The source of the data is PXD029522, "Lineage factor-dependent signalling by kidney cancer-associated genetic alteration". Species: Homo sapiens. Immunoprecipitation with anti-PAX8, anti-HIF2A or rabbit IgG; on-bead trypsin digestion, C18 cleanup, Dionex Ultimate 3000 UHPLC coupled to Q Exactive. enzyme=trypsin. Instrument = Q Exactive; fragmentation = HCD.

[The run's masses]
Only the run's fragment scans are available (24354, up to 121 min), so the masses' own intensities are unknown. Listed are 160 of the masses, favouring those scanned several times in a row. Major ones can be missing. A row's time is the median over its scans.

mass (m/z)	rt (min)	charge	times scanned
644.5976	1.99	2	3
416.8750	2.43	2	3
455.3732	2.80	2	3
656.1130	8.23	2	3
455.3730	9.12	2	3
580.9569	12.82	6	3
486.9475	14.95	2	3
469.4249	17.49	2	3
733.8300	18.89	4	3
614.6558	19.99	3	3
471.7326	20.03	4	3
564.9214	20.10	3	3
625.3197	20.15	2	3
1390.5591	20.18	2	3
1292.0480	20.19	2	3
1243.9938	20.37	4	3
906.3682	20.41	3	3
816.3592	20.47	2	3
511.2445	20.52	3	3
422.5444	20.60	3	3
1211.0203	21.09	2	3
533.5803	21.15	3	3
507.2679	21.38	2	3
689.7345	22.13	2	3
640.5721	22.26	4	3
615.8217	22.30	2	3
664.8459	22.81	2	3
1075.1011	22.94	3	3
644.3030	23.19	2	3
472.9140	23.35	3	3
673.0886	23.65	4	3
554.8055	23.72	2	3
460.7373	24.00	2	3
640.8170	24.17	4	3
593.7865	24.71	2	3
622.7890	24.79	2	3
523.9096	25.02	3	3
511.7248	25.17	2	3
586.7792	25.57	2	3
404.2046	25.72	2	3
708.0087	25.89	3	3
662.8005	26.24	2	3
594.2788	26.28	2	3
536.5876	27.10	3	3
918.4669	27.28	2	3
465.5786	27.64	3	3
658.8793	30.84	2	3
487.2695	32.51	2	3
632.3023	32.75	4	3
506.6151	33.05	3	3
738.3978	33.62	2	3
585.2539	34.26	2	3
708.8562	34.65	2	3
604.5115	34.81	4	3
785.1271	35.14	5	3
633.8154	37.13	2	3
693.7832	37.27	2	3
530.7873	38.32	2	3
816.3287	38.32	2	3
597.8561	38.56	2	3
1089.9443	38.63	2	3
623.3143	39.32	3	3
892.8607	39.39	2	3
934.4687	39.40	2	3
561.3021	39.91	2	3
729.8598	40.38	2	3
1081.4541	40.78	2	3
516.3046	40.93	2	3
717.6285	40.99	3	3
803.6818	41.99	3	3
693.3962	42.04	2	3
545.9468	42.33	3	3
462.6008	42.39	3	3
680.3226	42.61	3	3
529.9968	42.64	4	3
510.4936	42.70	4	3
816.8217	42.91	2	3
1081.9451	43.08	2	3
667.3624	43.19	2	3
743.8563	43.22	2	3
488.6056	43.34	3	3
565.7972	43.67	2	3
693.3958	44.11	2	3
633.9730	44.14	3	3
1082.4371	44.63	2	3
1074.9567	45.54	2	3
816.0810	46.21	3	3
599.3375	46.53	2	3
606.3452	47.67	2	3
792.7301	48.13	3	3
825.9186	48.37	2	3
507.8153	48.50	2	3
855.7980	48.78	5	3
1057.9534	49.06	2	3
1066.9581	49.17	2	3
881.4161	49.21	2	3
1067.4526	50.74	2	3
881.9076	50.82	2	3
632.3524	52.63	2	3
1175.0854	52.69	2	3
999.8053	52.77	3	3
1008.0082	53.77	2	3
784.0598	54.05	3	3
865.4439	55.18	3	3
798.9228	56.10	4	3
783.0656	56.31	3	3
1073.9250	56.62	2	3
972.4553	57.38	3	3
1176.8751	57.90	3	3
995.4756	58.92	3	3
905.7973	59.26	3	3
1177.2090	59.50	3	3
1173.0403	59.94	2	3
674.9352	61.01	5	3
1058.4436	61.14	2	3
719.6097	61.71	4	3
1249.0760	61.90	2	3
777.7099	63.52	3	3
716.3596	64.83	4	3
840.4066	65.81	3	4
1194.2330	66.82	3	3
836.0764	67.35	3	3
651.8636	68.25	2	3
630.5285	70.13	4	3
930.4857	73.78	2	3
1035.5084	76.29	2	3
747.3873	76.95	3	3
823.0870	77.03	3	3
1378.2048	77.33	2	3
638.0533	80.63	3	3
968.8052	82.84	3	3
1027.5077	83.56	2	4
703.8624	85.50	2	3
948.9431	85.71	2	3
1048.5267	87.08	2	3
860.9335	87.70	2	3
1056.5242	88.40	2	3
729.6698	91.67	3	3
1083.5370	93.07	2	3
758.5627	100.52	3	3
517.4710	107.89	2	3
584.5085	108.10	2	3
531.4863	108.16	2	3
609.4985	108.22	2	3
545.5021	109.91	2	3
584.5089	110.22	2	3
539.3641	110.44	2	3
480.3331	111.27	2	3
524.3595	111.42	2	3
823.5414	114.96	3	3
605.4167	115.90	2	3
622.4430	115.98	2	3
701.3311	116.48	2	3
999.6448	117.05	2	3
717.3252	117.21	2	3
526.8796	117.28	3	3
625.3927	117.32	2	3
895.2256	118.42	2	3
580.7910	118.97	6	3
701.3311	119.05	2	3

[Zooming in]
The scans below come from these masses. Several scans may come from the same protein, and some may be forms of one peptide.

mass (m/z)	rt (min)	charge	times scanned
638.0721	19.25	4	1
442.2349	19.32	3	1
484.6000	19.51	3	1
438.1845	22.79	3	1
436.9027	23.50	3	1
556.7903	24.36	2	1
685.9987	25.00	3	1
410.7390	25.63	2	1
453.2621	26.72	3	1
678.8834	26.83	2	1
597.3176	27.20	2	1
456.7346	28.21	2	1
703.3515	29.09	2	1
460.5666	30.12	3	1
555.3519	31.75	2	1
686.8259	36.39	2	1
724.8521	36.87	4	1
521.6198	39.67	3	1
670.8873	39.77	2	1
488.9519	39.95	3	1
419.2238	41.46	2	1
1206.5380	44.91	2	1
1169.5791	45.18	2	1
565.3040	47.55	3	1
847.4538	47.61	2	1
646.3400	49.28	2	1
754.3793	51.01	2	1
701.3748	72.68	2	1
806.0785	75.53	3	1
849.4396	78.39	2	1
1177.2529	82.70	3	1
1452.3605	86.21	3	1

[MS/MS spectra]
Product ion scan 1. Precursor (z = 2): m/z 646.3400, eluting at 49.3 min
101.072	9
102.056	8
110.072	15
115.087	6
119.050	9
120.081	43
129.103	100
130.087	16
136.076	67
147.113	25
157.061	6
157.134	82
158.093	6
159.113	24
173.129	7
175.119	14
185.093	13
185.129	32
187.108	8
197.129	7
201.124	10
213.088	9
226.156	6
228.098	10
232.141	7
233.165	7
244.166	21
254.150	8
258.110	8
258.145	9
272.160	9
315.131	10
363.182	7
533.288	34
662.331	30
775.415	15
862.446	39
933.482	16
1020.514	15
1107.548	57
Best candidate: AISSASIEGLMGR (confidence 0.99)
Protein: Nuclear receptor corepressor 2 (NCOR2, Q9Y618)
Ion assignments:
101.072	9	?
102.056	8	Imm-E
110.072	15	?
115.087	6	?
119.050	9	?
120.081	43	?
129.103	100	?
130.087	16	?
136.076	67	?
147.113	25	?
157.061	6	?
157.134	82	a2
158.093	6	y1-NH3
159.113	24	?
173.129	7	int. IS-CO
175.119	14	y1
185.093	13	?
185.129	32	b2
187.108	8	?
197.129	7	?
201.124	10	int. IS
213.088	9	?
226.156	6	?
228.098	10	?
232.141	7	y2
233.165	7	?
244.166	21	a3
254.150	8	b3-H2O
258.110	8	?
258.145	9	?
272.160	9	b3
315.131	10	?
363.182	7	y3
533.288	34	y5
662.331	30	y6
775.415	15	y7
862.446	39	y8
933.482	16	y9
1020.514	15	y10
1107.548	57	y11

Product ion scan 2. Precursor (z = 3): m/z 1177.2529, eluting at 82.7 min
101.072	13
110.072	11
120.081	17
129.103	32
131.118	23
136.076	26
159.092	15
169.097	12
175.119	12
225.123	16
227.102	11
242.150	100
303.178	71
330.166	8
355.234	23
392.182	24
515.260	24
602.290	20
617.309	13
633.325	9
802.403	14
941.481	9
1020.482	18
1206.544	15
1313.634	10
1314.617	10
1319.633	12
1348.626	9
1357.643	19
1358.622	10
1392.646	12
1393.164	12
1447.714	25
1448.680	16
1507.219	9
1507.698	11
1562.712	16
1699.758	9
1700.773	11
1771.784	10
Best candidate: LQLYDLASGNLLETIDAHDGALWSMSLSPDQR (confidence 0.99)
Protein: WD repeat-containing protein 3 (WDR3, Q9UNX4)
Ion assignments:
101.072	13	Imm-Q
110.072	11	Imm-H
120.081	17	?
129.103	32	?
131.118	23	?
136.076	26	Imm-Y
159.092	15	Imm-W
169.097	12	?
175.119	12	y1
225.123	16	b2-NH3
227.102	11	?
242.150	100	b2
303.178	71	y2
330.166	8	int. TID
355.234	23	b3
392.182	24	int. LYD
515.260	24	y4
602.290	20	y5
617.309	13	?
633.325	9	b5
802.403	14	y7
941.481	9	?
1020.482	18	y9
1206.544	15	y10
1313.634	10	y24++
1314.617	10	?
1319.633	12	y11
1348.626	9	y25-NH3++
1357.643	19	?
1358.622	10	?
1392.646	12	y26++
1393.164	12	?
1447.714	25	y13
1448.680	16	?
1507.219	9	?
1507.698	11	?
1562.712	16	y14
1699.758	9	y15
1700.773	11	y15 13C
1771.784	10	?

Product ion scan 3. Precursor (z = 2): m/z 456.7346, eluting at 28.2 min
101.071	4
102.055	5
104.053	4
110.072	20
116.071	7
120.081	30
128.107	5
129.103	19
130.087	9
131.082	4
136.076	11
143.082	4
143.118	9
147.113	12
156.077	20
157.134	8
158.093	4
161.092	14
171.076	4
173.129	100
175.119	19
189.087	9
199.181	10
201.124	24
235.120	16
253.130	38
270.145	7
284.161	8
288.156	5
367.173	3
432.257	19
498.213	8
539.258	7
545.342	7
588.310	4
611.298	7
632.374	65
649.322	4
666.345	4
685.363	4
Best candidate: TSLIMNPH (confidence 0.99)
Protein: Forkhead box protein P1 (FOXP1, Q9H334)
Ion assignments:
101.071	4	?
102.055	5	?
104.053	4	Imm-M
110.072	20	Imm-H
116.071	7	?
120.081	30	?
128.107	5	?
129.103	19	?
130.087	9	?
131.082	4	?
136.076	11	?
143.082	4	?
143.118	9	?
147.113	12	?
156.077	20	y1
157.134	8	?
158.093	4	?
161.092	14	a2
171.076	4	b2-H2O
173.129	100	?
175.119	19	?
189.087	9	b2
199.181	10	?
201.124	24	?
235.120	16	y2-H2O
253.130	38	y2
270.145	7	?
284.161	8	b3-H2O
288.156	5	?
367.173	3	y3
432.257	19	?
498.213	8	y4
539.258	7	?
545.342	7	?
588.310	4	?
611.298	7	y5
632.374	65	?
649.322	4	?
666.345	4	?
685.363	4	?

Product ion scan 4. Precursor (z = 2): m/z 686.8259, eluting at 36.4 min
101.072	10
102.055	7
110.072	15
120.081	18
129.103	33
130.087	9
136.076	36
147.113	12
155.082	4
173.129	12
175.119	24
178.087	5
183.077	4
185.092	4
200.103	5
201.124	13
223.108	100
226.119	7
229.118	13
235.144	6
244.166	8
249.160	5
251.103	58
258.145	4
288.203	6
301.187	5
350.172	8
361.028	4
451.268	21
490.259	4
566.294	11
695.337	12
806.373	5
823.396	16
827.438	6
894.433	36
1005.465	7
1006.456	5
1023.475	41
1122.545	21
Best candidate: SYVEAQEDYLR (confidence 0.99)
Protein: Nuclear receptor corepressor 2 (NCOR2, Q9Y618)
Ion assignments:
101.072	10	Imm-Q
102.055	7	Imm-E
110.072	15	?
120.081	18	?
129.103	33	?
130.087	9	?
136.076	36	Imm-Y
147.113	12	?
155.082	4	?
173.129	12	?
175.119	24	y1
178.087	5	?
183.077	4	?
185.092	4	?
200.103	5	int. AQ
201.124	13	int. VE-CO
223.108	100	a2
226.119	7	?
229.118	13	int. VE
235.144	6	?
244.166	8	?
249.160	5	?
251.103	58	b2
258.145	4	?
288.203	6	y2
301.187	5	?
350.172	8	b3
361.028	4	?
451.268	21	y3
490.259	4	?
566.294	11	y4
695.337	12	y5
806.373	5	y6-NH3
823.396	16	y6
827.438	6	?
894.433	36	y7
1005.465	7	y8-H2O
1006.456	5	y8-NH3
1023.475	41	y8
1122.545	21	y9

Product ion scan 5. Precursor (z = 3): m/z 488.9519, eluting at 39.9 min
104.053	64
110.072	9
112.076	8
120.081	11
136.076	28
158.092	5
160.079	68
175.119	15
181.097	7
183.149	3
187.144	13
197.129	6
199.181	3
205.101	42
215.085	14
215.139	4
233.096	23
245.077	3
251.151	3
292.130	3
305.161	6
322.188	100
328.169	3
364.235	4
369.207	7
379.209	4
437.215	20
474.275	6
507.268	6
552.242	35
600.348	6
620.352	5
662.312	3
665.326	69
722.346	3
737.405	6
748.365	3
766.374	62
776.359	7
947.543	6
Best candidate: YQILPLHSQIPR (confidence 0.90)
Protein: ATP-dependent RNA helicase A (DHX9, Q08211)
Ion assignments:
104.053	64	?
110.072	9	Imm-H
112.076	8	?
120.081	11	?
136.076	28	Imm-Y
158.092	5	y1-NH3
160.079	68	?
175.119	15	y1
181.097	7	?
183.149	3	?
187.144	13	?
197.129	6	?
199.181	3	?
205.101	42	?
215.085	14	?
215.139	4	?
233.096	23	?
245.077	3	?
251.151	3	?
292.130	3	b2
305.161	6	?
322.188	100	?
328.169	3	?
364.235	4	?
369.207	7	y6++
379.209	4	?
437.215	20	?
474.275	6	y8++
507.268	6	?
552.242	35	?
600.348	6	y5
620.352	5	?
662.312	3	?
665.326	69	?
722.346	3	?
737.405	6	y6
748.365	3	?
766.374	62	?
776.359	7	?
947.543	6	y8

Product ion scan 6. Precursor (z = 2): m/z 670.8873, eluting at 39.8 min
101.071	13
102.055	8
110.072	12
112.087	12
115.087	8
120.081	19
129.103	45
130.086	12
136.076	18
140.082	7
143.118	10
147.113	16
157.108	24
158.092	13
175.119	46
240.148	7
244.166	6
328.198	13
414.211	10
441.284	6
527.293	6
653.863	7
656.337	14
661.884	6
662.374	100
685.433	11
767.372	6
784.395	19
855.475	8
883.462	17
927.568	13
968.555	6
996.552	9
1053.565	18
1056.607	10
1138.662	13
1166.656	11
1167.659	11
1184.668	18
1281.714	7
Best candidate: RQELEQVLGIR (confidence 0.99)
Protein: SWI/SNF-related matrix-associated actin-dependent regulator of chromatin subfamily D member 2 (SMARCD2, Q92925)
Ion assignments:
101.071	13	Imm-Q
102.055	8	Imm-E
110.072	12	?
112.087	12	Imm-R-NH3
115.087	8	?
120.081	19	?
129.103	45	?
130.086	12	?
136.076	18	?
140.082	7	?
143.118	10	?
147.113	16	?
157.108	24	y1-H2O
158.092	13	y1-NH3
175.119	46	y1
240.148	7	?
244.166	6	?
328.198	13	y3-NH3
414.211	10	b3
441.284	6	y4-NH3
527.293	6	b4
653.863	7	?
656.337	14	b5
661.884	6	precursor-H2O++
662.374	100	precursor-NH3++
685.433	11	y6
767.372	6	b6-NH3
784.395	19	b6
855.475	8	a7
883.462	17	b7
927.568	13	y8
968.555	6	a8
996.552	9	b8
1053.565	18	b9
1056.607	10	y9
1138.662	13	a10
1166.656	11	b10
1167.659	11	b10 13C
1184.668	18	y10
1281.714	7	?

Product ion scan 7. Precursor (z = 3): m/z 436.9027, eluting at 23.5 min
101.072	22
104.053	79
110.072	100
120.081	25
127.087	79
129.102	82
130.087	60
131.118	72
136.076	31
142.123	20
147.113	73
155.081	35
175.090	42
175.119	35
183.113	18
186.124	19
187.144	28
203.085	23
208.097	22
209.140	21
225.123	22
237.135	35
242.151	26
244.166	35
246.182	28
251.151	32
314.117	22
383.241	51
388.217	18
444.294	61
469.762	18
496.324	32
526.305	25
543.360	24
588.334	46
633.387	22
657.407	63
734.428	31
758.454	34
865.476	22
Best candidate: LQAMMTHLHVK (confidence 0.99)
Protein: Forkhead box protein P1 (FOXP1, Q9H334)
Ion assignments:
101.072	22	Imm-Q
104.053	79	Imm-M
110.072	100	Imm-H
120.081	25	?
127.087	79	?
129.102	82	y1-H2O
130.087	60	y1-NH3
131.118	72	?
136.076	31	?
142.123	20	?
147.113	73	y1
155.081	35	?
175.090	42	?
175.119	35	?
183.113	18	?
186.124	19	?
187.144	28	?
203.085	23	?
208.097	22	?
209.140	21	?
225.123	22	b2-NH3
237.135	35	?
242.151	26	b2
244.166	35	?
246.182	28	y2
251.151	32	?
314.117	22	?
383.241	51	y3
388.217	18	?
444.294	61	?
469.762	18	?
496.324	32	y4
526.305	25	?
543.360	24	?
588.334	46	?
633.387	22	y5
657.407	63	?
734.428	31	y6
758.454	34	?
865.476	22	y7

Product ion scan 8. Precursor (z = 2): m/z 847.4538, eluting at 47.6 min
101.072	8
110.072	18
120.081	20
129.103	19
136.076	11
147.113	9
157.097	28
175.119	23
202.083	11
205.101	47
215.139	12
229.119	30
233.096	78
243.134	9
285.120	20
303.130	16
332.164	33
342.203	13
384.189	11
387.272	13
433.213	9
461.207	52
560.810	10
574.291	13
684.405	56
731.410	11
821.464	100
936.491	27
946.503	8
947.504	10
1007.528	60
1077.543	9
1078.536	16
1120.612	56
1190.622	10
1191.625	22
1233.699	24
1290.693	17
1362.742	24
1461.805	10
Best candidate: TMVEIIADHPAELVR (confidence 0.99)
Protein: Runt-related transcription factor 2 (RUNX2, Q13950)
Ion assignments:
101.072	8	?
110.072	18	Imm-H
120.081	20	?
129.103	19	?
136.076	11	?
147.113	9	?
157.097	28	?
175.119	23	y1
202.083	11	?
205.101	47	a2
215.139	12	int. EI-CO
229.119	30	int. VE
233.096	78	b2
243.134	9	int. EI
285.120	20	?
303.130	16	?
332.164	33	b3
342.203	13	int. VEI
384.189	11	?
387.272	13	y3
433.213	9	a4
461.207	52	b4
560.810	10	y10++
574.291	13	b5
684.405	56	y6
731.410	11	y13++
821.464	100	y7
936.491	27	y8
946.503	8	?
947.504	10	?
1007.528	60	y9
1077.543	9	?
1078.536	16	?
1120.612	56	y10
1190.622	10	?
1191.625	22	?
1233.699	24	y11
1290.693	17	?
1362.742	24	y12
1461.805	10	y13

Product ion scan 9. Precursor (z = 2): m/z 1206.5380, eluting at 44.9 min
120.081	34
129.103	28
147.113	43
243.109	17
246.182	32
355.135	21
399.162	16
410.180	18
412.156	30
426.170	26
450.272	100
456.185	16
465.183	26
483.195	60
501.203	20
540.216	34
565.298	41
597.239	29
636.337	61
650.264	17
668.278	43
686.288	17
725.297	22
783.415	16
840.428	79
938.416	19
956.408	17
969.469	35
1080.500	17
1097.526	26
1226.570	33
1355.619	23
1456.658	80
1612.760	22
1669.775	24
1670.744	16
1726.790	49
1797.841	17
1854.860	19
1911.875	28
Best candidate: GGGSGGGAGGAGGGVTEEQEGFADGFVK (confidence 0.99)
Protein: Transcription factor JunB (JUNB, P17275)
Ion assignments:
120.081	34	Imm-F
129.103	28	y1-H2O
147.113	43	y1
243.109	17	int. GGGA
246.182	32	y2
355.135	21	b6-H2O
399.162	16	?
410.180	18	?
412.156	30	b7-H2O
426.170	26	?
450.272	100	y4
456.185	16	?
465.183	26	?
483.195	60	b8-H2O
501.203	20	b8
540.216	34	b9-H2O
565.298	41	y5
597.239	29	b10-H2O
636.337	61	y6
650.264	17	?
668.278	43	b11-H2O
686.288	17	b11
725.297	22	b12-H2O
783.415	16	?
840.428	79	y8
938.416	19	b15-H2O
956.408	17	?
969.469	35	y9
1080.500	17	y10-NH3
1097.526	26	y10
1226.570	33	y11
1355.619	23	y12
1456.658	80	y13
1612.760	22	y15
1669.775	24	y16
1670.744	16	?
1726.790	49	y17
1797.841	17	y18
1854.860	19	y19
1911.875	28	y20

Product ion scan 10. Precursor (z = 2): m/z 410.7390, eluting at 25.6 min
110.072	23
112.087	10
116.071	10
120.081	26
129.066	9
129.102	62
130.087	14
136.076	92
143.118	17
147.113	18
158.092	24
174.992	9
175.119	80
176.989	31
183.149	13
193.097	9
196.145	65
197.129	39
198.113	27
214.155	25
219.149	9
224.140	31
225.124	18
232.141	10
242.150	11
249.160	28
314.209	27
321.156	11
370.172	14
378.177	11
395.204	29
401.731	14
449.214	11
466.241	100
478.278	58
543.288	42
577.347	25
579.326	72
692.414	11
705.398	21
Best candidate: QLIAGYR (confidence 0.99)
Protein: Nucleolar protein 4-like (NOL4L, Q96MY1)
Ion assignments:
110.072	23	?
112.087	10	Imm-R-NH3
116.071	10	?
120.081	26	?
129.066	9	int. AG
129.102	62	?
130.087	14	?
136.076	92	Imm-Y
143.118	17	?
147.113	18	?
158.092	24	y1-NH3
174.992	9	?
175.119	80	y1
176.989	31	?
183.149	13	?
193.097	9	?
196.145	65	?
197.129	39	?
198.113	27	?
214.155	25	a2
219.149	9	?
224.140	31	b2-H2O
225.124	18	b2-NH3
232.141	10	?
242.150	11	b2
249.160	28	?
314.209	27	?
321.156	11	y2-NH3
370.172	14	?
378.177	11	y3-NH3
395.204	29	y3
401.731	14	precursor-H2O++
449.214	11	y4-NH3
466.241	100	y4
478.278	58	?
543.288	42	?
577.347	25	?
579.326	72	y5
692.414	11	y6
705.398	21	?

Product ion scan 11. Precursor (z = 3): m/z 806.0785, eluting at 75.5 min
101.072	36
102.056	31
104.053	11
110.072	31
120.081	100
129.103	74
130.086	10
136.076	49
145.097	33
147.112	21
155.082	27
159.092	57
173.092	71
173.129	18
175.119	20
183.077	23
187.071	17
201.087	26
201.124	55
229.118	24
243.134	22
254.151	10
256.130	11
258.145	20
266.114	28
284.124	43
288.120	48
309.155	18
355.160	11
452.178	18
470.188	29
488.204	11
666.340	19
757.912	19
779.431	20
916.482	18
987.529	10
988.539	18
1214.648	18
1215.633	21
Best candidate: EATADISDVWLNLAHIYVEQK via the M+1 peak (confidence 0.45); or EATADISDVWLN[Deamidated]LAHIYVEQK (confidence 0.40)
Protein: RNA polymerase-associated protein CTR9 homolog (CTR9, Q6PD62)
Ion assignments (top candidate):
101.072	36	Imm-Q
102.056	31	a1
104.053	11	?
110.072	31	Imm-H
120.081	100	?
129.103	74	y1-H2O
130.086	10	y1-NH3
136.076	49	Imm-Y
145.097	33	?
147.112	21	y1
155.082	27	?
159.092	57	Imm-W
173.092	71	a2
173.129	18	int. IS-CO
175.119	20	?
183.077	23	b2-H2O
187.071	17	int. AD
201.087	26	b2
201.124	55	int. IS
229.118	24	int. DI
243.134	22	?
254.151	10	?
256.130	11	?
258.145	20	y2-NH3
266.114	28	?
284.124	43	b3-H2O
288.120	48	int. TAD
309.155	18	?
355.160	11	b4-H2O
452.178	18	?
470.188	29	b5-H2O
488.204	11	b5
666.340	19	y5
757.912	19	?
779.431	20	y6
916.482	18	y7
987.529	10	y8
988.539	18	y8 13C
1214.648	18	y10
1215.633	21	?

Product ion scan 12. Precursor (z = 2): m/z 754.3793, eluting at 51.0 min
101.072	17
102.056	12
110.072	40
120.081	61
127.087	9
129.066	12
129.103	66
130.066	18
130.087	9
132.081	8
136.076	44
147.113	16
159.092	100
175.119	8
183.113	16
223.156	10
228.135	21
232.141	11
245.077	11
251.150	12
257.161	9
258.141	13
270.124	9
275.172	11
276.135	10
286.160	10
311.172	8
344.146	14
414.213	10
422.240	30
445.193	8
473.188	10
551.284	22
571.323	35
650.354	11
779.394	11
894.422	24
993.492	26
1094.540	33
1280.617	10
Best candidate: GAVWTVDEVEFQK (confidence 0.99)
Protein: Forkhead box protein P1 (FOXP1, Q9H334)
Ion assignments:
101.072	17	a2
102.056	12	Imm-E
110.072	40	?
120.081	61	Imm-F
127.087	9	?
129.066	12	b2
129.103	66	y1-H2O
130.066	18	?
130.087	9	y1-NH3
132.081	8	?
136.076	44	?
147.113	16	y1
159.092	100	Imm-W
175.119	8	?
183.113	16	?
223.156	10	?
228.135	21	b3
232.141	11	?
245.077	11	int. DE
251.150	12	?
257.161	9	y2-H2O
258.141	13	?
270.124	9	?
275.172	11	y2
276.135	10	int. FQ
286.160	10	?
311.172	8	?
344.146	14	int. VDE
414.213	10	b4
422.240	30	y3
445.193	8	int. TVDE
473.188	10	int. DEVE
551.284	22	y4
571.323	35	?
650.354	11	y5
779.394	11	y6
894.422	24	y7
993.492	26	y8
1094.540	33	y9
1280.617	10	y10

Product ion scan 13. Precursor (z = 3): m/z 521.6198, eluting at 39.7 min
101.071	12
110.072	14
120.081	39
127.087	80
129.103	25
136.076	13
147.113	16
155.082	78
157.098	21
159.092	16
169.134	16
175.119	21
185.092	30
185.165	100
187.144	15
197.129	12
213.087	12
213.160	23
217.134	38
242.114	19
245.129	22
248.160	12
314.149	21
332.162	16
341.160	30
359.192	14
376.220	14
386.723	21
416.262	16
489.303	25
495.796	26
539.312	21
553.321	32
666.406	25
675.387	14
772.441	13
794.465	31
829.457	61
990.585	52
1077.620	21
Best candidate: GPSPFSPVQLHQLR (confidence 0.99)
Protein: SWI/SNF-related matrix-associated actin-dependent regulator of chromatin subfamily A member 2 (SMARCA2, P51531)
Ion assignments:
101.071	12	Imm-Q
110.072	14	Imm-H
120.081	39	Imm-F
127.087	80	a2
129.103	25	?
136.076	13	?
147.113	16	?
155.082	78	b2
157.098	21	int. PS-CO
159.092	16	?
169.134	16	int. PV-CO
175.119	21	y1
185.092	30	int. PS
185.165	100	?
187.144	15	?
197.129	12	int. PV
213.087	12	?
213.160	23	?
217.134	38	int. PF-CO
242.114	19	b3
245.129	22	int. PF
248.160	12	?
314.149	21	int. SPF-H2O
332.162	16	int. SPF
341.160	30	?
359.192	14	?
376.220	14	?
386.723	21	?
416.262	16	y3
489.303	25	?
495.796	26	y8++
539.312	21	y9++
553.321	32	y4
666.406	25	y5
675.387	14	?
772.441	13	?
794.465	31	y6
829.457	61	?
990.585	52	y8
1077.620	21	y9

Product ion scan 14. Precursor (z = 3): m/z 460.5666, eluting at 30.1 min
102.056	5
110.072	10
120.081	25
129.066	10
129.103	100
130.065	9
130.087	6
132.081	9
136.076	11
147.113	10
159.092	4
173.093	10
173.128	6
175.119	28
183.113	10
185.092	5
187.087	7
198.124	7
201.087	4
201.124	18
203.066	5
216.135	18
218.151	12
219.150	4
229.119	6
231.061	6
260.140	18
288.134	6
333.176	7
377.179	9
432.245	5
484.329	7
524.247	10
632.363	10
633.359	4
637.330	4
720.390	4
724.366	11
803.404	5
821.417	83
Best candidate: LDDSKPSLFSDR (confidence 0.99)
Protein: Runt-related transcription factor 2 (RUNX2, Q13950)
Ion assignments:
102.056	5	?
110.072	10	?
120.081	25	Imm-F
129.066	10	?
129.103	100	?
130.065	9	?
130.087	6	?
132.081	9	?
136.076	11	?
147.113	10	?
159.092	4	?
173.093	10	?
173.128	6	?
175.119	28	y1
183.113	10	?
185.092	5	?
187.087	7	?
198.124	7	?
201.087	4	?
201.124	18	a2
203.066	5	?
216.135	18	?
218.151	12	?
219.150	4	?
229.119	6	b2
231.061	6	?
260.140	18	?
288.134	6	?
333.176	7	?
377.179	9	y3
432.245	5	?
484.329	7	?
524.247	10	y4
632.363	10	?
633.359	4	?
637.330	4	y5
720.390	4	?
724.366	11	y6
803.404	5	y7-H2O
821.417	83	y7

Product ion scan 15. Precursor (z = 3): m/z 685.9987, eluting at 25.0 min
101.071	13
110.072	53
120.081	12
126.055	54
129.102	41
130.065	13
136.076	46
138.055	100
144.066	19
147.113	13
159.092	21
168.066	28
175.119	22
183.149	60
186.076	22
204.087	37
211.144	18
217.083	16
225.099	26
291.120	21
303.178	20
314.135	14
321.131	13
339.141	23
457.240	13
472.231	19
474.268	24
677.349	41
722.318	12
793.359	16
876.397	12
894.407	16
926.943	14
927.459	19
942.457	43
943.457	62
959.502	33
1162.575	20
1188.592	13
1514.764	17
Best candidate: HSNPTQGATPTWTPTTR + O-linked sugar of composition HexNAc1 (+203.079 Da) (site open) (confidence 0.90)
Protein: Aryl hydrocarbon receptor nuclear translocator (ARNT, P27540)
Ion assignments:
101.071	13	Imm-Q
110.072	53	Imm-H
120.081	12	?
126.055	54	?
129.102	41	?
130.065	13	?
136.076	46	?
138.055	100	HexNAc fragment oxonium
144.066	19	HexNAc fragment oxonium
147.113	13	?
159.092	21	Imm-W
168.066	28	HexNAc-2H2O oxonium
175.119	22	y1
183.149	60	?
186.076	22	HexNAc-H2O oxonium
204.087	37	HexNAc oxonium
211.144	18	?
217.083	16	?
225.099	26	b2
291.120	21	?
303.178	20	?
314.135	14	?
321.131	13	b3-H2O
339.141	23	b3
457.240	13	y4-NH3
472.231	19	?
474.268	24	y4
677.349	41	?
722.318	12	b7
793.359	16	b8
876.397	12	b9-H2O
894.407	16	b9
926.943	14	Y0++
927.459	19	?
942.457	43	?
943.457	62	?
959.502	33	y8
1162.575	20	?
1188.592	13	y11
1514.764	17	y14

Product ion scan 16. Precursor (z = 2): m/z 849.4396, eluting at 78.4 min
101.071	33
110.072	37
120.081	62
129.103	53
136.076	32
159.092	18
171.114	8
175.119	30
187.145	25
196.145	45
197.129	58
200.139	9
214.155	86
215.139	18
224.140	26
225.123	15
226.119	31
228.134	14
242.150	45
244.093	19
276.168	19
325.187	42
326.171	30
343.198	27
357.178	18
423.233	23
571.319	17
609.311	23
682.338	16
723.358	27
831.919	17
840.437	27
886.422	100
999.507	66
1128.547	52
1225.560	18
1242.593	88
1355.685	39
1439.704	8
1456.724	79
Best candidate: QLTLNEIYNWFTR (confidence 0.99)
Protein: Forkhead box protein P1 (FOXP1, Q9H334) (or a close relative)
Ion assignments:
101.071	33	a1
110.072	37	?
120.081	62	Imm-F
129.103	53	?
136.076	32	Imm-Y
159.092	18	Imm-W
171.114	8	?
175.119	30	y1
187.145	25	int. LT-CO
196.145	45	?
197.129	58	int. LT-H2O
200.139	9	int. LN-CO
214.155	86	a2
215.139	18	int. LT
224.140	26	b2-H2O
225.123	15	b2-NH3
226.119	31	?
228.134	14	int. LN
242.150	45	b2
244.093	19	int. NE
276.168	19	y2
325.187	42	b3-H2O
326.171	30	b3-NH3
343.198	27	b3
357.178	18	int. LNE
423.233	23	y3
571.319	17	?
609.311	23	y4
682.338	16	b6-NH3
723.358	27	y5
831.919	17	?
840.437	27	precursor-H2O++
886.422	100	y6
999.507	66	y7
1128.547	52	y8
1225.560	18	y9-NH3
1242.593	88	y9
1355.685	39	y10
1439.704	8	y11-NH3
1456.724	79	y11

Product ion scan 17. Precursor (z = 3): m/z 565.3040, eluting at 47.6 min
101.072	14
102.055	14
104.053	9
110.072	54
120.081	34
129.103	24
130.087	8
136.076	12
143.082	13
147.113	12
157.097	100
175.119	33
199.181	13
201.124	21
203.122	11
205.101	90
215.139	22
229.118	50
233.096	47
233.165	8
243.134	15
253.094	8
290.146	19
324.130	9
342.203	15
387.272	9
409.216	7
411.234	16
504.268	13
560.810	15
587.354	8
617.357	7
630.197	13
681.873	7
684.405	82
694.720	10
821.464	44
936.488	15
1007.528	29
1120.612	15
The same neutral mass as scan 8, at another charge and at about the same time. The peaks in common include that scan's y1, y3, y6, y7, y8, y9, y10 and y10++.
Best candidate: TMVEIIADHPAELVR (confidence 0.99)
Protein: Runt-related transcription factor 2 (RUNX2, Q13950)
Ion assignments:
101.072	14	?
102.055	14	Imm-E
104.053	9	Imm-M
110.072	54	Imm-H
120.081	34	?
129.103	24	?
130.087	8	?
136.076	12	?
143.082	13	?
147.113	12	?
157.097	100	?
175.119	33	y1
199.181	13	?
201.124	21	int. VE-CO
203.122	11	?
205.101	90	a2
215.139	22	int. EI-CO
229.118	50	int. VE
233.096	47	b2
233.165	8	?
243.134	15	int. EI
253.094	8	int. DH
290.146	19	?
324.130	9	int. ADH
342.203	15	int. VEI
387.272	9	y3
409.216	7	?
411.234	16	y7++
504.268	13	y9++
560.810	15	y10++
587.354	8	y5
617.357	7	y11++
630.197	13	?
681.873	7	y12++
684.405	82	y6
694.720	10	?
821.464	44	y7
936.488	15	y8
1007.528	29	y9
1120.612	15	y10

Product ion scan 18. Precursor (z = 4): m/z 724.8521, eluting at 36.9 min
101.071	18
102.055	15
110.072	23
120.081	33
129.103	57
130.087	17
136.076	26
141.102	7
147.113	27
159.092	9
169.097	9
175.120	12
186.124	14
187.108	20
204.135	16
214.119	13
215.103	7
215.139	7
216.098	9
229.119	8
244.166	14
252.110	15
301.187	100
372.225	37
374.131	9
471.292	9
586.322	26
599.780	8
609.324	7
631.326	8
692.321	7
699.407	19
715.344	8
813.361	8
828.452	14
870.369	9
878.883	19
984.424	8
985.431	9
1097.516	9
Best candidate: NHKEEMSQLTGQNSGDVNVEIN[Deamidated]VAPGK (confidence 0.99)
Protein: Keratin, type I cytoskeletal 9 (KRT9, P35527) (or a close relative), a common contaminant
Ion assignments:
101.071	18	Imm-Q
102.055	15	Imm-E
110.072	23	Imm-H
120.081	33	?
129.103	57	y1-H2O
130.087	17	y1-NH3
136.076	26	?
141.102	7	int. AP-CO
147.113	27	y1
159.092	9	?
169.097	9	int. AP
175.120	12	?
186.124	14	y2-H2O
187.108	20	y2-NH3
204.135	16	y2
214.119	13	int. VN
215.103	7	int. DV
215.139	7	int. LT
216.098	9	int. SQ
229.119	8	int. VE
244.166	14	?
252.110	15	b2
301.187	100	y3
372.225	37	y4
374.131	9	int. NSGD
471.292	9	y5
586.322	26	y6
599.780	8	b10++
609.324	7	?
631.326	8	?
692.321	7	b12++
699.407	19	y7
715.344	8	?
813.361	8	?
828.452	14	y8
870.369	9	b16-NH3++
878.883	19	b16++
984.424	8	b8
985.431	9	b18++
1097.516	9	b9

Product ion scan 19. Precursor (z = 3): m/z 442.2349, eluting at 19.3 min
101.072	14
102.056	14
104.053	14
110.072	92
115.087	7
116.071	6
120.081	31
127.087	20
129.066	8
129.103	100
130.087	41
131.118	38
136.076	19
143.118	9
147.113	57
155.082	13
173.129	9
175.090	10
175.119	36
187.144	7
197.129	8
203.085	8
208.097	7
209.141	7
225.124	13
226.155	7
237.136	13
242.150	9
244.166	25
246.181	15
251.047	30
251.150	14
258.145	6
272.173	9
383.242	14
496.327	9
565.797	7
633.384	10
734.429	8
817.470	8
Compared with scan 7, this peptide measures about 16.00 Da heavier. The peaks in common include that scan's b2, y1, y2, y3, y4, y5 and y6.
Best candidate: LQAMM[Oxidation]THLHVK (confidence 0.50); or LQAM[Oxidation]MTHLHVK (confidence 0.50)
Protein: Forkhead box protein P1 (FOXP1, Q9H334)
Ion assignments (top candidate):
101.072	14	Imm-Q
102.056	14	?
104.053	14	Imm-M
110.072	92	Imm-H
115.087	7	?
116.071	6	?
120.081	31	?
127.087	20	?
129.066	8	?
129.103	100	y1-H2O
130.087	41	y1-NH3
131.118	38	?
136.076	19	?
143.118	9	?
147.113	57	y1
155.082	13	?
173.129	9	?
175.090	10	?
175.119	36	?
187.144	7	?
197.129	8	?
203.085	8	?
208.097	7	?
209.141	7	?
225.124	13	b2-NH3
226.155	7	?
237.136	13	?
242.150	9	b2
244.166	25	?
246.181	15	y2
251.047	30	?
251.150	14	?
258.145	6	?
272.173	9	?
383.242	14	y3
496.327	9	y4
565.797	7	?
633.384	10	y5
734.429	8	y6
817.470	8	y7-CH4SO

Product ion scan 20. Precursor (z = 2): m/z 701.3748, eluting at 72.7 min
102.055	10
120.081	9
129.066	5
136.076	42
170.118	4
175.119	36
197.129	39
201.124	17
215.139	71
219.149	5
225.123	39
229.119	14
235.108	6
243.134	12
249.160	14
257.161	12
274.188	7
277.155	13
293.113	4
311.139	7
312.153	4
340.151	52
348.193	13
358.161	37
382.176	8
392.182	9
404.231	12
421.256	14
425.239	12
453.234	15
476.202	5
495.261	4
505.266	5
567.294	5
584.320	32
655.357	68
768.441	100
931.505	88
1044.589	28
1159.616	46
Best candidate: ELDLYLAYFVR (confidence 0.99)
Protein: Nuclear factor 1 C-type (NFIC, P08651)
Ion assignments:
102.055	10	a1
120.081	9	Imm-F
129.066	5	?
136.076	42	Imm-Y
170.118	4	?
175.119	36	y1
197.129	39	?
201.124	17	int. LD-CO
215.139	71	a2
219.149	5	?
225.123	39	b2-H2O
229.119	14	int. LD
235.108	6	int. AY
243.134	12	b2
249.160	14	int. LY-CO
257.161	12	y2-NH3
274.188	7	y2
277.155	13	int. LY
293.113	4	?
311.139	7	int. YF
312.153	4	?
340.151	52	b3-H2O
348.193	13	int. YLA
358.161	37	b3
382.176	8	int. AYF
392.182	9	int. DLY
404.231	12	y3-NH3
421.256	14	y3
425.239	12	?
453.234	15	b4-H2O
476.202	5	?
495.261	4	int. LAYF
505.266	5	int. LDLY
567.294	5	y4-NH3
584.320	32	y4
655.357	68	y5
768.441	100	y6
931.505	88	y7
1044.589	28	y8
1159.616	46	y9

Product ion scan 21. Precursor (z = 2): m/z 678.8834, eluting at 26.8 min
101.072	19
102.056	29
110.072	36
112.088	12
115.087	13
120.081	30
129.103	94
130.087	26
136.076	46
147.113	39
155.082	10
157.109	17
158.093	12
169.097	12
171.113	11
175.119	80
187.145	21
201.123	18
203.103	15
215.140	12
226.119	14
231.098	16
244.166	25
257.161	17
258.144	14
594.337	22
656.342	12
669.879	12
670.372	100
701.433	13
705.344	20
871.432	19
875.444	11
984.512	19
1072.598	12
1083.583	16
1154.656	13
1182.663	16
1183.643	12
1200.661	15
Best candidate: RQELEQSLVVR (confidence 0.99)
Protein: SWI/SNF-related matrix-associated actin-dependent regulator of chromatin subfamily D member 3 (SMARCD3, Q6STE5)
Ion assignments:
101.072	19	Imm-Q
102.056	29	Imm-E
110.072	36	?
112.088	12	Imm-R-NH3
115.087	13	?
120.081	30	?
129.103	94	?
130.087	26	?
136.076	46	?
147.113	39	?
155.082	10	?
157.109	17	y1-H2O
158.093	12	y1-NH3
169.097	12	?
171.113	11	?
175.119	80	y1
187.145	21	?
201.123	18	?
203.103	15	?
215.140	12	?
226.119	14	?
231.098	16	?
244.166	25	?
257.161	17	y2-NH3
258.144	14	?
594.337	22	?
656.342	12	b5
669.879	12	precursor-H2O++
670.372	100	precursor-NH3++
701.433	13	y6
705.344	20	?
871.432	19	b7
875.444	11	?
984.512	19	b8
1072.598	12	y9
1083.583	16	b9
1154.656	13	a10
1182.663	16	b10
1183.643	12	y10-NH3
1200.661	15	y10

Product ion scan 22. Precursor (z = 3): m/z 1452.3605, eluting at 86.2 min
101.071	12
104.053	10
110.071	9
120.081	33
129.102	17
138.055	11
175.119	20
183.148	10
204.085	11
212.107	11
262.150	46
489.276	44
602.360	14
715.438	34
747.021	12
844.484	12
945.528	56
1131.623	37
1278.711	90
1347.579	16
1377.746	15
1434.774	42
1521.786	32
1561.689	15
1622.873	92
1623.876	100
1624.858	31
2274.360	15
Best candidate: TGMGSDQ[Deamidated]EDSKPITLDTTDFQESFVTSGVFSVTELIQVSR via the M+2 peak (confidence 0.85)
Protein: Nuclear factor 1 C-type (NFIC, P08651)
Ion assignments:
101.071	12	Imm-Q
104.053	10	Imm-M
110.071	9	?
120.081	33	Imm-F
129.102	17	?
138.055	11	?
175.119	20	y1
183.148	10	?
204.085	11	?
212.107	11	?
262.150	46	y2
489.276	44	y4
602.360	14	y5
715.438	34	y6
747.021	12	?
844.484	12	y7
945.528	56	y8
1131.623	37	y10
1278.711	90	y11
1347.579	16	b13
1377.746	15	?
1434.774	42	y13
1521.786	32	?
1561.689	15	b15
1622.873	92	y15
1623.876	100	y15 13C
1624.858	31	?
2274.360	15	?

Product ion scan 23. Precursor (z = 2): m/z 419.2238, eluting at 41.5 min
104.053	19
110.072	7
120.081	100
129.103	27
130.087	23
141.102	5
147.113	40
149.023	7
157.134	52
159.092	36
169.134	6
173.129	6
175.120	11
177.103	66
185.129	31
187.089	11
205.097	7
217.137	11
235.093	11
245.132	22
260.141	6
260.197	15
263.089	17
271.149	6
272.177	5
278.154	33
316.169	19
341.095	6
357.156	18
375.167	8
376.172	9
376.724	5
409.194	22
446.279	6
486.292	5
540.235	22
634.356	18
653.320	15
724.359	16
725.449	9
Best candidate: LAIMMMK (confidence 0.99)
Protein: Pescadillo homolog (PES1, O00541)
Ion assignments:
104.053	19	Imm-M
110.072	7	?
120.081	100	?
129.103	27	y1-H2O
130.087	23	y1-NH3
141.102	5	?
147.113	40	y1
149.023	7	?
157.134	52	a2
159.092	36	?
169.134	6	?
173.129	6	?
175.120	11	?
177.103	66	?
185.129	31	b2
187.089	11	?
205.097	7	?
217.137	11	?
235.093	11	?
245.132	22	?
260.141	6	y2-H2O
260.197	15	?
263.089	17	?
271.149	6	?
272.177	5	?
278.154	33	y2
316.169	19	int. AIM
341.095	6	?
357.156	18	?
375.167	8	?
376.172	9	int. IMM
376.724	5	?
409.194	22	y3
446.279	6	?
486.292	5	?
540.235	22	y4
634.356	18	?
653.320	15	y5
724.359	16	y6
725.449	9	?

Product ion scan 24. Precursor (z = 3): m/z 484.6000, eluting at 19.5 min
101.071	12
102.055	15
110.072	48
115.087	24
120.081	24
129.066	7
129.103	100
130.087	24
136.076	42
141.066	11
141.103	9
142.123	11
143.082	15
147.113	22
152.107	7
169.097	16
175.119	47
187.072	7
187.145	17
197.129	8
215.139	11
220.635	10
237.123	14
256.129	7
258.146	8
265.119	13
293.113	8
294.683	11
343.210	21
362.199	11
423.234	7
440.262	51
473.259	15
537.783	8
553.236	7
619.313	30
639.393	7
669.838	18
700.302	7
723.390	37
Best candidate: ADTGHAFLAKPPAR (confidence 0.99)
Protein: Nuclear receptor corepressor 2 (NCOR2, Q9Y618)
Ion assignments:
101.071	12	?
102.055	15	?
110.072	48	Imm-H
115.087	24	?
120.081	24	Imm-F
129.066	7	?
129.103	100	?
130.087	24	?
136.076	42	?
141.066	11	?
141.103	9	?
142.123	11	?
143.082	15	?
147.113	22	?
152.107	7	?
169.097	16	?
175.119	47	y1
187.072	7	b2
187.145	17	?
197.129	8	?
215.139	11	?
220.635	10	y4++
237.123	14	?
256.129	7	?
258.146	8	?
265.119	13	?
293.113	8	?
294.683	11	?
343.210	21	y3
362.199	11	?
423.234	7	y4-NH3
440.262	51	y4
473.259	15	?
537.783	8	?
553.236	7	b6
619.313	30	?
639.393	7	y6
669.838	18	?
700.302	7	b7
723.390	37	?

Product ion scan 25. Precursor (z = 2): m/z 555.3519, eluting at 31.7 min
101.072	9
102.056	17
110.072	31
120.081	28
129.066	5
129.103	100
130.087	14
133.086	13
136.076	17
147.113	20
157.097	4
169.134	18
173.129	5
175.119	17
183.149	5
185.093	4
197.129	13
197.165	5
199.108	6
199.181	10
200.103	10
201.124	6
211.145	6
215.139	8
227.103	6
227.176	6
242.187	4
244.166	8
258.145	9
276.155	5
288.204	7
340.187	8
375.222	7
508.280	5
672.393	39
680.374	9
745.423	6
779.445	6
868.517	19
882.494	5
Best candidate: KLPVPLESVK (confidence 0.90)
Protein: E3 SUMO-protein ligase RanBP2 (RANBP2, P49792) (or a close relative)
Ion assignments:
101.072	9	?
102.056	17	Imm-E
110.072	31	?
120.081	28	?
129.066	5	?
129.103	100	y1-H2O
130.087	14	y1-NH3
133.086	13	?
136.076	17	?
147.113	20	y1
157.097	4	?
169.134	18	?
173.129	5	?
175.119	17	?
183.149	5	?
185.093	4	?
197.129	13	?
197.165	5	?
199.108	6	?
199.181	10	?
200.103	10	?
201.124	6	?
211.145	6	?
215.139	8	?
227.103	6	?
227.176	6	?
242.187	4	b2
244.166	8	?
258.145	9	?
276.155	5	?
288.204	7	?
340.187	8	?
375.222	7	?
508.280	5	?
672.393	39	y6
680.374	9	?
745.423	6	?
779.445	6	?
868.517	19	y8
882.494	5	?

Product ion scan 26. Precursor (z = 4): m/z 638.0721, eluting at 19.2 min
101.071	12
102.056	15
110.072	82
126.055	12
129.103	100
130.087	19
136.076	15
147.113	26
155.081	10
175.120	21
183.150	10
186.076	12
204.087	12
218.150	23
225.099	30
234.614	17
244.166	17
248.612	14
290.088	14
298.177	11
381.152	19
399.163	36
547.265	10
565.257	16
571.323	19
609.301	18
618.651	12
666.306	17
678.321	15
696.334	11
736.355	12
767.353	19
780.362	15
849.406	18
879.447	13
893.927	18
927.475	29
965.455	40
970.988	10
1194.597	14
Best candidate: HSSSPLSPGGPTHLTKPTTTSSSER (confidence 0.90)
Protein: Nuclear receptor corepressor 2 (NCOR2, Q9Y618)
Ion assignments:
101.071	12	?
102.056	15	Imm-E
110.072	82	Imm-H
126.055	12	?
129.103	100	?
130.087	19	?
136.076	15	?
147.113	26	?
155.081	10	int. PG
175.120	21	y1
183.150	10	?
186.076	12	?
204.087	12	?
218.150	23	?
225.099	30	b2
234.614	17	?
244.166	17	?
248.612	14	b5++
290.088	14	?
298.177	11	int. SPL
381.152	19	b4-H2O
399.163	36	b4
547.265	10	int. PGGPTH
565.257	16	y5
571.323	19	?
609.301	18	b6
618.651	12	y18+++
666.306	17	y6
678.321	15	b7-H2O
696.334	11	b7
736.355	12	?
767.353	19	y7
780.362	15	?
849.406	18	?
879.447	13	?
893.927	18	?
927.475	29	y18++
965.455	40	y9
970.988	10	y19++
1194.597	14	y11

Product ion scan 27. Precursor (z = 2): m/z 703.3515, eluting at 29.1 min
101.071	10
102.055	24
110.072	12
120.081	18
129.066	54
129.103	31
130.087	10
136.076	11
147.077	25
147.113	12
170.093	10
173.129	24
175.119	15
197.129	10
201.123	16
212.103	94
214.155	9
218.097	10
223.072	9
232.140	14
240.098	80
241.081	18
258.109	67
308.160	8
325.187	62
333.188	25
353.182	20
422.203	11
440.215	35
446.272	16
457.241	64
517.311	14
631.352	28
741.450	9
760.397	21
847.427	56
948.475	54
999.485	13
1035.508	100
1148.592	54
Best candidate: EQLSTSENALTGR (confidence 0.99)
Protein: Aryl hydrocarbon receptor nuclear translocator (ARNT, P27540)
Ion assignments:
101.071	10	Imm-Q
102.055	24	a1
110.072	12	?
120.081	18	?
129.066	54	?
129.103	31	?
130.087	10	?
136.076	11	?
147.077	25	?
147.113	12	?
170.093	10	?
173.129	24	int. LS-CO
175.119	15	y1
197.129	10	?
201.123	16	int. LS
212.103	94	?
214.155	9	?
218.097	10	?
223.072	9	?
232.140	14	y2
240.098	80	b2-H2O
241.081	18	b2-NH3
258.109	67	b2
308.160	8	?
325.187	62	?
333.188	25	y3
353.182	20	b3-H2O
422.203	11	?
440.215	35	b4-H2O
446.272	16	y4
457.241	64	?
517.311	14	y5
631.352	28	y6
741.450	9	?
760.397	21	y7
847.427	56	y8
948.475	54	y9
999.485	13	?
1035.508	100	y10
1148.592	54	y11

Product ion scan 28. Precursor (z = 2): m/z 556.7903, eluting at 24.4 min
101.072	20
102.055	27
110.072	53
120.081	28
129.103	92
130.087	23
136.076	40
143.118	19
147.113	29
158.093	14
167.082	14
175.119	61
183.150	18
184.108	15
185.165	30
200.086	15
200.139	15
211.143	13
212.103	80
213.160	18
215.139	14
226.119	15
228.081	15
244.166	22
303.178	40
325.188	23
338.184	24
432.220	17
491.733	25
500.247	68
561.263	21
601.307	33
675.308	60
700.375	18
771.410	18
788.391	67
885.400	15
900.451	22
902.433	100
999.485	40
Best candidate: LPNNEDRVR (confidence 0.50); or IPSGPWQEAK (confidence 0.15)
Protein: Adenomatous polyposis coli protein (APC, P25054), if the peptide is right
Ion assignments (top candidate):
101.072	20	?
102.055	27	Imm-E
110.072	53	?
120.081	28	?
129.103	92	?
130.087	23	?
136.076	40	?
143.118	19	?
147.113	29	?
158.093	14	y1-NH3
167.082	14	?
175.119	61	y1
183.150	18	a2
184.108	15	?
185.165	30	?
200.086	15	?
200.139	15	?
211.143	13	b2
212.103	80	?
213.160	18	?
215.139	14	?
226.119	15	?
228.081	15	?
244.166	22	?
303.178	40	?
325.188	23	b3
338.184	24	?
432.220	17	?
491.733	25	y8-NH3++
500.247	68	y8++
561.263	21	?
601.307	33	?
675.308	60	?
700.375	18	?
771.410	18	?
788.391	67	y6
885.400	15	y7-NH3
900.451	22	?
902.433	100	y7
999.485	40	y8

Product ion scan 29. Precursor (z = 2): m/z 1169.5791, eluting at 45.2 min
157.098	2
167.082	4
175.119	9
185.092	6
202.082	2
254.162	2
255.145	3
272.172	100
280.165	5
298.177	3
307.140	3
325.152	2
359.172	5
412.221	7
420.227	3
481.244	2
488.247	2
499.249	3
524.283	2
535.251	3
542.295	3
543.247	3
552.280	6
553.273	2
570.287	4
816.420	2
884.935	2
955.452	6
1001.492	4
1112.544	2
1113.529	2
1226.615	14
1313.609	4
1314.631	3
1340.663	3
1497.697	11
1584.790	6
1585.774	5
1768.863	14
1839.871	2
Best candidate: PSLNSAPSPFNPQGQSQITDPR (confidence 0.99)
Protein: Runt-related transcription factor 2 (RUNX2, Q13950)
Ion assignments:
157.098	2	a2
167.082	4	b2-H2O
175.119	9	y1
185.092	6	b2
202.082	2	int. NS
254.162	2	y2-H2O
255.145	3	y2-NH3
272.172	100	y2
280.165	5	b3-H2O
298.177	3	b3
307.140	3	?
325.152	2	?
359.172	5	int. PFN
412.221	7	b4
420.227	3	?
481.244	2	b5-H2O
488.247	2	y4
499.249	3	b5
524.283	2	?
535.251	3	?
542.295	3	a6
543.247	3	?
552.280	6	b6-H2O
553.273	2	?
570.287	4	b6
816.420	2	y7
884.935	2	y16++
955.452	6	y18-NH3++
1001.492	4	y9
1112.544	2	b11
1113.529	2	?
1226.615	14	y11
1313.609	4	?
1314.631	3	?
1340.663	3	y12
1497.697	11	?
1584.790	6	y14
1585.774	5	?
1768.863	14	y16
1839.871	2	y17

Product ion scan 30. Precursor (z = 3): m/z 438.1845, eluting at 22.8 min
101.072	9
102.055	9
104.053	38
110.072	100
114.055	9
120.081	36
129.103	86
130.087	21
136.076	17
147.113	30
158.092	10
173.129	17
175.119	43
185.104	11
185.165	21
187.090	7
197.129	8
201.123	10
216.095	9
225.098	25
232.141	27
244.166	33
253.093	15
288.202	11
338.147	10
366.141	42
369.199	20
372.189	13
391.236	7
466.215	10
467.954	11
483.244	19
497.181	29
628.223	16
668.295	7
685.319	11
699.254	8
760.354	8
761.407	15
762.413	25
Best candidate: [Acetyl]-ADHMMAMNHGR (confidence 0.99)
Protein: Cbp/p300-interacting transactivator 2 (CITED2, Q99967)
Ion assignments:
101.072	9	?
102.055	9	?
104.053	38	Imm-M
110.072	100	Imm-H
114.055	9	b1
120.081	36	?
129.103	86	?
130.087	21	?
136.076	17	?
147.113	30	?
158.092	10	y1-NH3
173.129	17	?
175.119	43	y1
185.104	11	y3++
185.165	21	?
187.090	7	?
197.129	8	?
201.123	10	?
216.095	9	?
225.098	25	int. DH-CO
232.141	27	y2
244.166	33	?
253.093	15	int. DH
288.202	11	?
338.147	10	a3
366.141	42	b3
369.199	20	y3
372.189	13	?
391.236	7	?
466.215	10	y4-NH3
467.954	11	?
483.244	19	y4
497.181	29	b4
628.223	16	b5
668.295	7	y6-NH3
685.319	11	y6
699.254	8	b6
760.354	8	?
761.407	15	?
762.413	25	?

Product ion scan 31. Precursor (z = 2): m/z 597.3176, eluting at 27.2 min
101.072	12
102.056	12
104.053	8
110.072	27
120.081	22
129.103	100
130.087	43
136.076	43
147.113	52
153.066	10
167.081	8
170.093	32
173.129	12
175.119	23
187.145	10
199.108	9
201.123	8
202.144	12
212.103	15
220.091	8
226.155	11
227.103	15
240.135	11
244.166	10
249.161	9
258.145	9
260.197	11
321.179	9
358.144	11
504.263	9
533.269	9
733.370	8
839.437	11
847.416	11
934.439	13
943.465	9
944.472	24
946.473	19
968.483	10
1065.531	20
Best candidate: KPEMFETAIK (confidence 0.99)
Protein: General transcription factor II-I (GTF2I, P78347)
Ion assignments:
101.072	12	?
102.056	12	Imm-E
104.053	8	Imm-M
110.072	27	?
120.081	22	Imm-F
129.103	100	y1-H2O
130.087	43	y1-NH3
136.076	43	?
147.113	52	y1
153.066	10	?
167.081	8	?
170.093	32	?
173.129	12	?
175.119	23	?
187.145	10	?
199.108	9	?
201.123	8	?
202.144	12	?
212.103	15	?
220.091	8	?
226.155	11	b2
227.103	15	?
240.135	11	?
244.166	10	?
249.161	9	?
258.145	9	?
260.197	11	y2
321.179	9	?
358.144	11	int. PEM
504.263	9	?
533.269	9	y9++
733.370	8	?
839.437	11	y7
847.416	11	?
934.439	13	b8
943.465	9	?
944.472	24	?
946.473	19	?
968.483	10	y8
1065.531	20	y9

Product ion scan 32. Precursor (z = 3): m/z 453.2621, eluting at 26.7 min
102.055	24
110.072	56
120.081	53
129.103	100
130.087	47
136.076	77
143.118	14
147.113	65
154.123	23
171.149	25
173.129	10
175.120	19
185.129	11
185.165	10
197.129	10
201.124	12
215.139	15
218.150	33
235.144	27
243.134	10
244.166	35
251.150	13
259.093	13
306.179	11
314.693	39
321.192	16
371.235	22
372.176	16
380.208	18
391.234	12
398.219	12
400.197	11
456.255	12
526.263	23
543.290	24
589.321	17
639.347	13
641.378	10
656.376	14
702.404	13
Best candidate: KREEILEEIAK (confidence 0.99)
Protein: RNA-binding protein 47 (RBM47, A0AV96)
Ion assignments:
102.055	24	Imm-E
110.072	56	?
120.081	53	?
129.103	100	y1-H2O
130.087	47	y1-NH3
136.076	77	?
143.118	14	?
147.113	65	y1
154.123	23	?
171.149	25	?
173.129	10	?
175.120	19	?
185.129	11	?
185.165	10	?
197.129	10	?
201.124	12	y2-NH3
215.139	15	?
218.150	33	y2
235.144	27	?
243.134	10	?
244.166	35	?
251.150	13	?
259.093	13	?
306.179	11	?
314.693	39	?
321.192	16	?
371.235	22	?
372.176	16	int. EEI
380.208	18	?
391.234	12	?
398.219	12	?
400.197	11	?
456.255	12	?
526.263	23	b4-NH3
543.290	24	b4
589.321	17	y5
639.347	13	b5-NH3
641.378	10	?
656.376	14	b5
702.404	13	y6

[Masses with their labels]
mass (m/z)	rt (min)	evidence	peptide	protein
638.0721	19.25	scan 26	HSSSPLSPGGPTHLTKPTTTSSSER	NCOR2
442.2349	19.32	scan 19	LQAMM[Oxidation]THLHVK (site uncertain)	FOXP1
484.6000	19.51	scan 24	ADTGHAFLAKPPAR	NCOR2
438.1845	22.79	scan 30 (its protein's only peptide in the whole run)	[Acetyl]-ADHMMAMNHGR	CITED2 (rests on one peptide)
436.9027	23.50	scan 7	LQAMMTHLHVK	FOXP1
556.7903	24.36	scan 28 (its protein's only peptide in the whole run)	LPNNEDRVR (uncertain)	APC, if the peptide is right (rests on one peptide)
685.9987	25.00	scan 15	HSNPTQGATPTWTPTTR, carrying O-linked sugar of composition HexNAc1 (+203.079 Da) at an undetermined site	ARNT
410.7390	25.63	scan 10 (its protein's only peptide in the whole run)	QLIAGYR	NOL4L (rests on one peptide)
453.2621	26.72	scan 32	KREEILEEIAK	RBM47
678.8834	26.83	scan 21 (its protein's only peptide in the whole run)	RQELEQSLVVR	SMARCD3 (rests on one peptide)
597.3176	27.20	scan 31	KPEMFETAIK	GTF2I
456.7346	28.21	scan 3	TSLIMNPH	FOXP1
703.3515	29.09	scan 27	EQLSTSENALTGR	ARNT
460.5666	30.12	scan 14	LDDSKPSLFSDR	RUNX2
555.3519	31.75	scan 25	KLPVPLESVK	RANBP2 (or a close relative)
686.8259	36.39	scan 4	SYVEAQEDYLR	NCOR2
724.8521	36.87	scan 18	NHKEEMSQLTGQNSGDVNVEIN[Deamidated]VAPGK	KRT9 (or a close relative), a contaminant
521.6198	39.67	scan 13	GPSPFSPVQLHQLR	SMARCA2
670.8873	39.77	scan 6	RQELEQVLGIR	SMARCD2
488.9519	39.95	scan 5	YQILPLHSQIPR	DHX9
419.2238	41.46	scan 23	LAIMMMK	PES1
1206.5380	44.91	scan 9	GGGSGGGAGGAGGGVTEEQEGFADGFVK	JUNB
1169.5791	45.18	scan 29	PSLNSAPSPFNPQGQSQITDPR	RUNX2
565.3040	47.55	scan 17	TMVEIIADHPAELVR	RUNX2
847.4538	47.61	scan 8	TMVEIIADHPAELVR	RUNX2
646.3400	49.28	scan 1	AISSASIEGLMGR	NCOR2
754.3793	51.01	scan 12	GAVWTVDEVEFQK	FOXP1
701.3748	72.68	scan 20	ELDLYLAYFVR	NFIC
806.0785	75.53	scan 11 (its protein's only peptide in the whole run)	EATADISDVWLNLAHIYVEQK via the M+1 peak (uncertain)	CTR9 (rests on one peptide)
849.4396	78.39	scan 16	QLTLNEIYNWFTR	FOXP1 (or a close relative)
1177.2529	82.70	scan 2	LQLYDLASGNLLETIDAHDGALWSMSLSPDQR	WDR3
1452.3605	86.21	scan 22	TGMGSDQ[Deamidated]EDSKPITLDTTDFQESFVTSGVFSVTELIQVSR via the M+2 peak	NFIC

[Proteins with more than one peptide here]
- Scans 1, 4, 24 and 26: 4 peptides of Nuclear receptor corepressor 2 (NCOR2, Q9Y618). These scans cover residues 1321-1333, 1362-1372, 1772-1796 and 1950-1963 of its 2514 residues.
- Scans 3, 7, 12, 16 and 19: 4 peptides of Forkhead box protein P1 (FOXP1, Q9H334). These scans cover residues 267-274, 362-372, 485-497 and 531-543 of its 677 residues. 1 of the peptides could also come from a close relative.
- Scans 8, 14, 17 and 29: 3 peptides of Runt-related transcription factor 2 (RUNX2, Q13950). These scans cover residues 101-115, 234-245 and 268-289 of its 521 residues.
- Scans 15 and 27: 2 peptides of Aryl hydrocarbon receptor nuclear translocator (ARNT, P27540). These scans cover residues 223-235 and 628-644 of its 789 residues.
- Scans 20 and 22: 2 peptides of Nuclear factor 1 C-type (NFIC, P08651). These scans cover residues 175-185 and 197-236 of its 508 residues.